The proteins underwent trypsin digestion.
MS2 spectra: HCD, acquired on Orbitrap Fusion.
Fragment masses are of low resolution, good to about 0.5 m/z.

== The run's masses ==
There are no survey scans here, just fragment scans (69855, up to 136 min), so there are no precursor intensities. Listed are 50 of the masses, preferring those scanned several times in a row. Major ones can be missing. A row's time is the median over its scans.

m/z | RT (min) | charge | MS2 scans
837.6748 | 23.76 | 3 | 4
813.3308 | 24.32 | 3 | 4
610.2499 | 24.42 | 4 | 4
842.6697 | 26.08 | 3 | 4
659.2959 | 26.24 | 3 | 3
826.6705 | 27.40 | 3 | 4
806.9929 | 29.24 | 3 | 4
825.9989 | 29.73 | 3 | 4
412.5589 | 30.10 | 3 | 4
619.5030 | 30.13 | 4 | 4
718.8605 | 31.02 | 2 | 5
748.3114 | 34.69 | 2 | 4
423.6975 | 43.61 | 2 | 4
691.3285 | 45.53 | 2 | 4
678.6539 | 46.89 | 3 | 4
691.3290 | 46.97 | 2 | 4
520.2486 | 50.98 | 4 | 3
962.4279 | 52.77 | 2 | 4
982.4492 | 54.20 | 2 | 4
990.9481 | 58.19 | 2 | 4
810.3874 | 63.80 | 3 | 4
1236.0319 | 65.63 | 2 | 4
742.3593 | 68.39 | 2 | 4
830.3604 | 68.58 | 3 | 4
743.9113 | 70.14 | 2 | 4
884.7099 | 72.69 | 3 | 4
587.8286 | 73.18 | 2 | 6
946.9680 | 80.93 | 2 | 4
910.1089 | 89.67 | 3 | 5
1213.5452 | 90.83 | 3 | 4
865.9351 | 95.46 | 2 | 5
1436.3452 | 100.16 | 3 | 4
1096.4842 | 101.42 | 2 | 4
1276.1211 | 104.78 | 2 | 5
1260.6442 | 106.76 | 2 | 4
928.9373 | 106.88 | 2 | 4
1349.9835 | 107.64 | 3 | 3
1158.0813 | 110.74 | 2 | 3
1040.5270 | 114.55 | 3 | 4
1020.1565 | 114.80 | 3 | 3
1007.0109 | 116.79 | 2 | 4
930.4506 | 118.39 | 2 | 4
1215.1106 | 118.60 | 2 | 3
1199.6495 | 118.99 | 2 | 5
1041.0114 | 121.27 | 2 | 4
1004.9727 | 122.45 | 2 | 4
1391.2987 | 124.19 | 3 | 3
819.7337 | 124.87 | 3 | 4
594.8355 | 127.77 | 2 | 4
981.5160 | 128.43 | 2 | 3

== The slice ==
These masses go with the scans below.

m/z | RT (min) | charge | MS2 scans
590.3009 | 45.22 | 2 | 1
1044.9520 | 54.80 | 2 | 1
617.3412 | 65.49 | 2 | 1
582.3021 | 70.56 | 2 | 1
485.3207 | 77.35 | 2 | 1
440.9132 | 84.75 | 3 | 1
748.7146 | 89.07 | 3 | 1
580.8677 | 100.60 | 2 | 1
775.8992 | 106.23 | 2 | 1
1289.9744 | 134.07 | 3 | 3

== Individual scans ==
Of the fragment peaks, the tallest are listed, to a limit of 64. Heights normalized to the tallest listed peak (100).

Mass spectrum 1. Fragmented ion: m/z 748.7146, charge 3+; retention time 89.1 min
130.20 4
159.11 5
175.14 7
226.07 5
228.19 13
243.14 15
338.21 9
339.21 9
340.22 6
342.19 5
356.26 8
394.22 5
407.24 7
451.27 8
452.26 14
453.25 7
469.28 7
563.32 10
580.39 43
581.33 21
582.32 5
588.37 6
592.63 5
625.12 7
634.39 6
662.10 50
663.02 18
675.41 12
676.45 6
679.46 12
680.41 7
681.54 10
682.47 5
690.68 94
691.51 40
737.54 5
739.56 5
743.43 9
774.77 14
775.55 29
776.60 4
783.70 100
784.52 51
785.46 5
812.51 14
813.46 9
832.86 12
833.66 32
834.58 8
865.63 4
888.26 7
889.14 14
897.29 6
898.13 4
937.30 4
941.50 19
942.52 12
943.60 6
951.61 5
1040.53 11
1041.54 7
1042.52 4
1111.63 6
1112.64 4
Peak labels:
| m/z | ion |
|---|---|
| 175.14 | y1+ |
| 451.27 | y3+ |
| 588.37 | y4+ |
| 675.41 | y5+ |
| 812.51 | y6+ |
| 941.50 | y7+ |
| 1040.53 | y8+ |
| 1111.63 | y9+ |
| 662.10 | y11++ |
| 690.68 | y12++ |
| 783.70 | y13++ |
| 832.86 | y14++ |
| 338.21 | b3+ |
| 452.26 | b4+ |
| 580.39 | b5+ |
| 679.46 | b6+ |
| 865.63 | b7+ |
| 681.54 | y12-H2O++ |
| 563.32 | b5-NH3+ |
| 159.11 | imm W |
| 581.33 | b5+ isotope |
| 676.45 | y5+ isotope |
| 680.41 | b6+ isotope |
| 813.46 | y6+ isotope |
| 942.52 | y7+ isotope |
| 1041.54 | y8+ isotope |
| 1112.64 | y9+ isotope |
ID: [Gln->pyro-Glu]-QLLNQVWGPNAVEHSHYLR
ID confidence: 99%

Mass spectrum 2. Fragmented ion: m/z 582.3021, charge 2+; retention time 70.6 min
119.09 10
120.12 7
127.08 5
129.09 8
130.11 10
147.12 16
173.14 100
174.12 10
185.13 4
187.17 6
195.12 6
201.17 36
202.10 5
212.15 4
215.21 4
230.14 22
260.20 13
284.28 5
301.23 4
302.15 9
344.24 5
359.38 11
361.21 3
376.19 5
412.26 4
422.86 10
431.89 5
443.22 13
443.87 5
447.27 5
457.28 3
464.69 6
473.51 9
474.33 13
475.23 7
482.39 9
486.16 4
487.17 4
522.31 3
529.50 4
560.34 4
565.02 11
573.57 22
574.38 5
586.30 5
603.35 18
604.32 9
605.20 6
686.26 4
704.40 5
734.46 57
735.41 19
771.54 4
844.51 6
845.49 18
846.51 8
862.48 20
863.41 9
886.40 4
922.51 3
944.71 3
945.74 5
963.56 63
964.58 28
Peak labels:
| m/z | ion |
|---|---|
| 147.12 | y1+ |
| 260.20 | y2+ |
| 359.38 | y3+ |
| 474.33 | y4+ |
| 603.35 | y5+ |
| 734.46 | y6+ |
| 862.48 | y7+ |
| 431.89 | y7++ |
| 963.56 | y8+ |
| 482.39 | y8++ |
| 201.17 | b2+ |
| 302.15 | b3+ |
| 129.09 | y1-H2O+ |
| 130.11 | y1-NH3+ |
| 457.28 | y4-NH3+ |
| 586.30 | y5-NH3+ |
| 844.51 | y7-H2O+ |
| 845.49 | y7-NH3+ |
| 422.86 | y7-H2O++ |
| 473.51 | y8-H2O++ |
| 284.28 | b3-H2O+ |
| 412.26 | b4-H2O+ |
| 886.40 | b8-H2O+ |
| 173.14 | a2+ |
| 573.57 | precursor-H2O++ |
| 604.32 | y5+ isotope |
| 735.41 | y6+ isotope |
| 846.51 | y7-NH3+ isotope |
| 863.41 | y7+ isotope |
| 964.58 | y8+ isotope |
ID: SLTQMEDVLK
ID confidence: 99%

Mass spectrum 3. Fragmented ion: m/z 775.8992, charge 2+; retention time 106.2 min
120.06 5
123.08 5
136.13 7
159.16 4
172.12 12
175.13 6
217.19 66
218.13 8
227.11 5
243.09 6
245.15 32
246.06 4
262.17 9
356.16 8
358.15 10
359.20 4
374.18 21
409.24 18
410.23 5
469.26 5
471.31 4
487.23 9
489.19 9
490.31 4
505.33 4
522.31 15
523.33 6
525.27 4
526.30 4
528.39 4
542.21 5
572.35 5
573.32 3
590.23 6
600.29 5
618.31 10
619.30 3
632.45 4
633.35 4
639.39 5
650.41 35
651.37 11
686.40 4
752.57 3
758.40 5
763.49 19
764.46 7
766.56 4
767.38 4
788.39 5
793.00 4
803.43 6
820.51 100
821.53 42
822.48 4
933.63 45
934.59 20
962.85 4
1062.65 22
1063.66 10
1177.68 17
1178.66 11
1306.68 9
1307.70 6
Peak labels:
| m/z | ion |
|---|---|
| 175.13 | y1+ |
| 262.17 | y2+ |
| 409.24 | y3+ |
| 522.31 | y4+ |
| 650.41 | y5+ |
| 763.49 | y6+ |
| 820.51 | y7+ |
| 933.63 | y8+ |
| 1062.65 | y9+ |
| 1177.68 | y10+ |
| 1306.68 | y11+ |
| 245.15 | b2+ |
| 374.18 | b3+ |
| 489.19 | b4+ |
| 618.31 | b5+ |
| 788.39 | b7+ |
| 505.33 | y4-NH3+ |
| 632.45 | y5-H2O+ |
| 633.35 | y5-NH3+ |
| 803.43 | y7-NH3+ |
| 227.11 | b2-H2O+ |
| 356.16 | b3-H2O+ |
| 471.31 | b4-H2O+ |
| 600.29 | b5-H2O+ |
| 217.19 | a2+ |
| 590.23 | a5+ |
| 120.06 | imm F |
| 410.23 | y3+ isotope |
| 523.33 | y4+ isotope |
| 619.30 | b5+ isotope |
| 651.37 | y5+ isotope |
| 764.46 | y6+ isotope |
| 821.53 | y7+ isotope |
| 934.59 | y8+ isotope |
| 1063.66 | y9+ isotope |
| 1178.66 | y10+ isotope |
| 1307.70 | y11+ isotope |
ID: MLEDELGIQIFSR
ID confidence: 99%

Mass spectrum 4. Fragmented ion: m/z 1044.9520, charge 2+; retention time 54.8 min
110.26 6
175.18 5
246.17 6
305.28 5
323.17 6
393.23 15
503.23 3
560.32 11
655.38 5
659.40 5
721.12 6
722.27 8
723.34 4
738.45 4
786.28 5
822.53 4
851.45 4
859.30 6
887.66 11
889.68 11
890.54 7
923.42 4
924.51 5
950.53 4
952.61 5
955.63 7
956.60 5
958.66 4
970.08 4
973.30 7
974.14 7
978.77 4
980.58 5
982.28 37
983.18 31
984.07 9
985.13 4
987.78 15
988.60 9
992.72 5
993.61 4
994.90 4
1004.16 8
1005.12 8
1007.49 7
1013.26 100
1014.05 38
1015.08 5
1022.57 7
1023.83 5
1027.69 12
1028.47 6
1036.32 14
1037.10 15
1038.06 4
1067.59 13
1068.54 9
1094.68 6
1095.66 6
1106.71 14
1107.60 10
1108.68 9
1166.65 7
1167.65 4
Peak labels:
| m/z | ion |
|---|---|
| 175.18 | y1+ |
| 393.23 | y3+ |
| 722.27 | y6+ |
| 851.45 | y7+ |
| 980.58 | y8+ |
| 1067.59 | y9+ |
| 1166.65 | y10+ |
| 721.12 | y12++ |
| 887.66 | y15++ |
| 987.78 | y17++ |
| 786.28 | b7+ |
| 923.42 | b8+ |
| 1022.57 | b9+ |
| 305.28 | y2-NH3+ |
| 1036.32 | precursor-H2O++ |
| 110.26 | imm H |
| 723.34 | y6+ isotope |
| 1068.54 | y9+ isotope |
| 1167.65 | y10+ isotope |
ID: DAEGM[Oxidation]EHHVSEETLDAFR
ID confidence: 99%

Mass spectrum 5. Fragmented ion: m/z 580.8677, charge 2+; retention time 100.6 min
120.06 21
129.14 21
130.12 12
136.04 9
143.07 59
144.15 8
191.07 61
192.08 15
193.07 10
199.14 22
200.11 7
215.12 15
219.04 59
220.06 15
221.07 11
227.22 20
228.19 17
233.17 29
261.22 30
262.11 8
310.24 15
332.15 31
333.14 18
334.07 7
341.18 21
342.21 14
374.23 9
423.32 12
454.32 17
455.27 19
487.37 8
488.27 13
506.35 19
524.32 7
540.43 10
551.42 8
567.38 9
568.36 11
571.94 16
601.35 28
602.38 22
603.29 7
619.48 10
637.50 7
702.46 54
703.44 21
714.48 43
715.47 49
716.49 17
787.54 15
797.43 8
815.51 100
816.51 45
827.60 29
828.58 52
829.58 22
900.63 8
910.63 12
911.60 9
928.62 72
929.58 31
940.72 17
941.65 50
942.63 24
Peak labels:
| m/z | ion |
|---|---|
| 120.06 | y1+ |
| 233.17 | y2+ |
| 506.35 | b4+ |
| 702.46 | b6+ |
| 815.51 | b7+ |
| 928.62 | b8+ |
| 215.12 | y2-H2O+ |
| 540.43 | y5-H2O+ |
| 637.50 | y6-H2O+ |
| 488.27 | b4-H2O+ |
| 797.43 | b7-H2O+ |
| 910.63 | b8-H2O+ |
| 787.54 | a7+ |
| 900.63 | a8+ |
| 571.94 | precursor-H2O++ |
| 136.04 | imm Y |
| 703.44 | b6+ isotope |
| 816.51 | b7+ isotope |
| 929.58 | b8+ isotope |
ID: KYTLPVLILT
ID confidence: 99%

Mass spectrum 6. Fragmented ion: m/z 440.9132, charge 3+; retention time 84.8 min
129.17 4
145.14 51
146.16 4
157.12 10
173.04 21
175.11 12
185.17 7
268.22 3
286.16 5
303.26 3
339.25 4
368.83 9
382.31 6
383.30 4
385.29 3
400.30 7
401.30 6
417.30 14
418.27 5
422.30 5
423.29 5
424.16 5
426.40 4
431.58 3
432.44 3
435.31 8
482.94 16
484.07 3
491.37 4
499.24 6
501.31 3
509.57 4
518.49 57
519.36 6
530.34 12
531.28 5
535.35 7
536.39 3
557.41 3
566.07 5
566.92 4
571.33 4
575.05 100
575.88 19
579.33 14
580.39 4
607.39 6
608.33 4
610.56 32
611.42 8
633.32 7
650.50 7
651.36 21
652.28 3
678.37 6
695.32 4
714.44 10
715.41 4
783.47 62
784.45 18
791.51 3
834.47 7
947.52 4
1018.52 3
Peak labels:
| m/z | ion |
|---|---|
| 175.11 | y1+ |
| 303.26 | y2+ |
| 417.30 | y3+ |
| 530.34 | y4+ |
| 714.44 | y6+ |
| 426.40 | y7++ |
| 482.94 | y8++ |
| 518.49 | y9++ |
| 575.05 | y10++ |
| 610.56 | y11++ |
| 173.04 | b2+ |
| 607.39 | b6+ |
| 678.37 | b7+ |
| 791.51 | b8+ |
| 1018.52 | b10+ |
| 157.12 | y1-H2O+ |
| 834.47 | y7-NH3+ |
| 947.52 | y8-NH3+ |
| 268.22 | b3-H2O+ |
| 339.25 | b4-H2O+ |
| 145.14 | a2+ |
| 579.33 | a6+ |
| 418.27 | y3+ isotope |
| 531.28 | y4+ isotope |
| 715.41 | y6+ isotope |
ID: TALAIDAIINQR and a sodium ion in place of a proton (+21.982 Da), position not fixed by the fragments
ID confidence: 90%

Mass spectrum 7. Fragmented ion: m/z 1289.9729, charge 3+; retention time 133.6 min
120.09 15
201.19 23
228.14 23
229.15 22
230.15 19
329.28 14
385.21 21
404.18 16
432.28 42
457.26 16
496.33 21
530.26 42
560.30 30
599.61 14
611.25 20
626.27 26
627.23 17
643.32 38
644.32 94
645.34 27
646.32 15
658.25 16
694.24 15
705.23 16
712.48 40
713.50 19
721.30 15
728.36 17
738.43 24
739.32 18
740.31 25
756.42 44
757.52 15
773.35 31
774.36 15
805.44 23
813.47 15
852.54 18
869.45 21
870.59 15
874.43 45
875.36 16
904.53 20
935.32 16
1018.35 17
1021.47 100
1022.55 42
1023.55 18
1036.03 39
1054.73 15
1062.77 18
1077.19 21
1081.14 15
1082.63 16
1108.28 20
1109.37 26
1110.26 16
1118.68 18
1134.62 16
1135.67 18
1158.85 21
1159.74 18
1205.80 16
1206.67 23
Peak labels:
| m/z | ion |
|---|---|
| 432.28 | y4+ |
| 644.32 | y6+ |
| 773.35 | y7+ |
| 874.43 | y8+ |
| 1021.47 | y9+ |
| 1134.62 | y10+ |
| 1036.03 | y19++ |
| 611.25 | b6+ |
| 712.48 | b7+ |
| 228.14 | y2-H2O+ |
| 530.26 | y5-NH3+ |
| 626.27 | y6-H2O+ |
| 201.19 | a2+ |
| 120.09 | imm F |
| 645.34 | y6+ isotope |
| 713.50 | b7+ isotope |
| 774.36 | y7+ isotope |
| 875.36 | y8+ isotope |
| 1022.55 | y9+ isotope |
ID: DIVDPATPYPGDKVIITEGAFEGFQAIFTEPDGEAR with an M+2 precursor
ID confidence: 90%

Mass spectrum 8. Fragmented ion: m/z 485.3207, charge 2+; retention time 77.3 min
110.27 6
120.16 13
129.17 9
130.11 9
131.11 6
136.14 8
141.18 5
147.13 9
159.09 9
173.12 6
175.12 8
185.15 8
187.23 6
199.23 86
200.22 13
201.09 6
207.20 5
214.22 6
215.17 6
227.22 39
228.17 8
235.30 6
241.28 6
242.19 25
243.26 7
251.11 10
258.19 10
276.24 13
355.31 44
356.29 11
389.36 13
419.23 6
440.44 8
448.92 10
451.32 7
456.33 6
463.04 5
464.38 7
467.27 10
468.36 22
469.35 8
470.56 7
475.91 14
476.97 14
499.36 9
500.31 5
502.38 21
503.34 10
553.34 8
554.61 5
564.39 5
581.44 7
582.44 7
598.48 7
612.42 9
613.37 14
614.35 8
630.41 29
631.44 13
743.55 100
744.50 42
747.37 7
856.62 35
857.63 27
Peak labels:
| m/z | ion |
|---|---|
| 147.13 | y1+ |
| 276.24 | y2+ |
| 389.36 | y3+ |
| 502.38 | y4+ |
| 630.41 | y5+ |
| 743.55 | y6+ |
| 856.62 | y7+ |
| 227.22 | b2+ |
| 468.36 | b4+ |
| 581.44 | b5+ |
| 129.17 | y1-H2O+ |
| 258.19 | y2-H2O+ |
| 612.42 | y5-H2O+ |
| 613.37 | y5-NH3+ |
| 451.32 | b4-NH3+ |
| 564.39 | b5-NH3+ |
| 199.23 | a2+ |
| 469.35 | b4+ isotope |
| 503.34 | y4+ isotope |
| 614.35 | y5-NH3+ isotope |
| 631.44 | y5+ isotope |
| 744.50 | y6+ isotope |
ID: ILIQLIEK
ID confidence: 98%

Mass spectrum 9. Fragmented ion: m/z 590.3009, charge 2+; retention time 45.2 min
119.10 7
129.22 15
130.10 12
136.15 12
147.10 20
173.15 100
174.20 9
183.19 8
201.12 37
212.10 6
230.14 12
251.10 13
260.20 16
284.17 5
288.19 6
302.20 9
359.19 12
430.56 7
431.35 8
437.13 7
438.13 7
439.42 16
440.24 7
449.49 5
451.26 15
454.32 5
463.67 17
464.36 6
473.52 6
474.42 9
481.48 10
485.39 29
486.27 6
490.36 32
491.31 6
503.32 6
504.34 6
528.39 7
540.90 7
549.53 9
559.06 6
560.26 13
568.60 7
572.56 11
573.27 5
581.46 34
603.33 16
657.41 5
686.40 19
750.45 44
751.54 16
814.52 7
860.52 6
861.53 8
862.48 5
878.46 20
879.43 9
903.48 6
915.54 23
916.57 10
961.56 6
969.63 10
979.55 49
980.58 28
Relative to scan 2, this peptide measures about 16.00 Da heavier. Shared peaks include scan 2's b2+, b3+, y1+, y2+, y3+, y4+ and y5+. Moved by the same mass, divided by the ion's charge: scan 2's y6+ to 750.45, y7+ to 878.46, y8+ to 979.55, y8++ to 490.36.
Peak labels:
| m/z | ion |
|---|---|
| 147.10 | y1+ |
| 260.20 | y2+ |
| 359.19 | y3+ |
| 474.42 | y4+ |
| 603.33 | y5+ |
| 750.45 | y6+ |
| 878.46 | y7+ |
| 979.55 | y8+ |
| 490.36 | y8++ |
| 201.12 | b2+ |
| 302.20 | b3+ |
| 860.52 | y7-H2O+ |
| 961.56 | y8-H2O+ |
| 183.19 | b2-H2O+ |
| 284.17 | b3-H2O+ |
| 560.26 | b5-NH3+ |
| 903.48 | b8-NH3+ |
| 173.15 | a2+ |
| 581.46 | precursor-H2O++ |
| 751.54 | y6+ isotope |
| 879.43 | y7+ isotope |
| 980.58 | y8+ isotope |
ID: SLTQM[Oxidation]EDVLK
ID confidence: 99%

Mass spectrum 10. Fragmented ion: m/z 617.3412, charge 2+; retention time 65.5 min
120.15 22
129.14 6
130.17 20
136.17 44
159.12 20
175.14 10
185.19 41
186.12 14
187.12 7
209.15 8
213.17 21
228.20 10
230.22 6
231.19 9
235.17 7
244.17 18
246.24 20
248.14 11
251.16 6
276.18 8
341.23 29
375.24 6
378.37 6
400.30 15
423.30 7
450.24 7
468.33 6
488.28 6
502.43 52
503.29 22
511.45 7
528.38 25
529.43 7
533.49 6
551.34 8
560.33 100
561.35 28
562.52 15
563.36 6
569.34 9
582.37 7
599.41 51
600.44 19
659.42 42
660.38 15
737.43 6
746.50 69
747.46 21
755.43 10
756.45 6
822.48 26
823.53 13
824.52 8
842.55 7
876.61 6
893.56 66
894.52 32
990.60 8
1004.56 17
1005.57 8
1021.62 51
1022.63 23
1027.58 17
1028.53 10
Peak labels:
| m/z | ion |
|---|---|
| 244.17 | y2+ |
| 400.30 | y3+ |
| 528.38 | y4+ |
| 599.41 | y5+ |
| 746.50 | y6+ |
| 893.56 | y7+ |
| 1021.62 | y8+ |
| 213.17 | b2+ |
| 341.23 | b3+ |
| 488.28 | b4+ |
| 990.60 | b8+ |
| 129.14 | y1-H2O+ |
| 130.17 | y1-NH3+ |
| 582.37 | y5-NH3+ |
| 876.61 | y7-NH3+ |
| 1004.56 | y8-NH3+ |
| 185.19 | a2+ |
| 120.15 | imm F |
| 529.43 | y4+ isotope |
| 600.44 | y5+ isotope |
| 747.46 | y6+ isotope |
| 894.52 | y7+ isotope |
| 1005.57 | y8-NH3+ isotope |
| 1022.63 | y8+ isotope |
ID: IVQFFAQRPQ
ID confidence: 99%

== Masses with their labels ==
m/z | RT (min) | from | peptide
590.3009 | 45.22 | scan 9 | SLTQM[Oxidation]EDVLK
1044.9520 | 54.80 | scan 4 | DAEGM[Oxidation]EHHVSEETLDAFR
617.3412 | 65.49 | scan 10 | IVQFFAQRPQ
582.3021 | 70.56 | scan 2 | SLTQMEDVLK
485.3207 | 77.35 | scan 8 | ILIQLIEK
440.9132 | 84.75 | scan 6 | TALAIDAIINQR plus a sodium ion in place of a proton (+21.982 Da), site not determined
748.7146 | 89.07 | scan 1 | [Gln->pyro-Glu]-QLLNQVWGPNAVEHSHYLR
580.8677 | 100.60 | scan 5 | KYTLPVLILT
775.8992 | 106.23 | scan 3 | MLEDELGIQIFSR
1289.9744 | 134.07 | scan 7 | DIVDPATPYPGDKVIITEGAFEGFQAIFTEPDGEAR with an M+2 precursor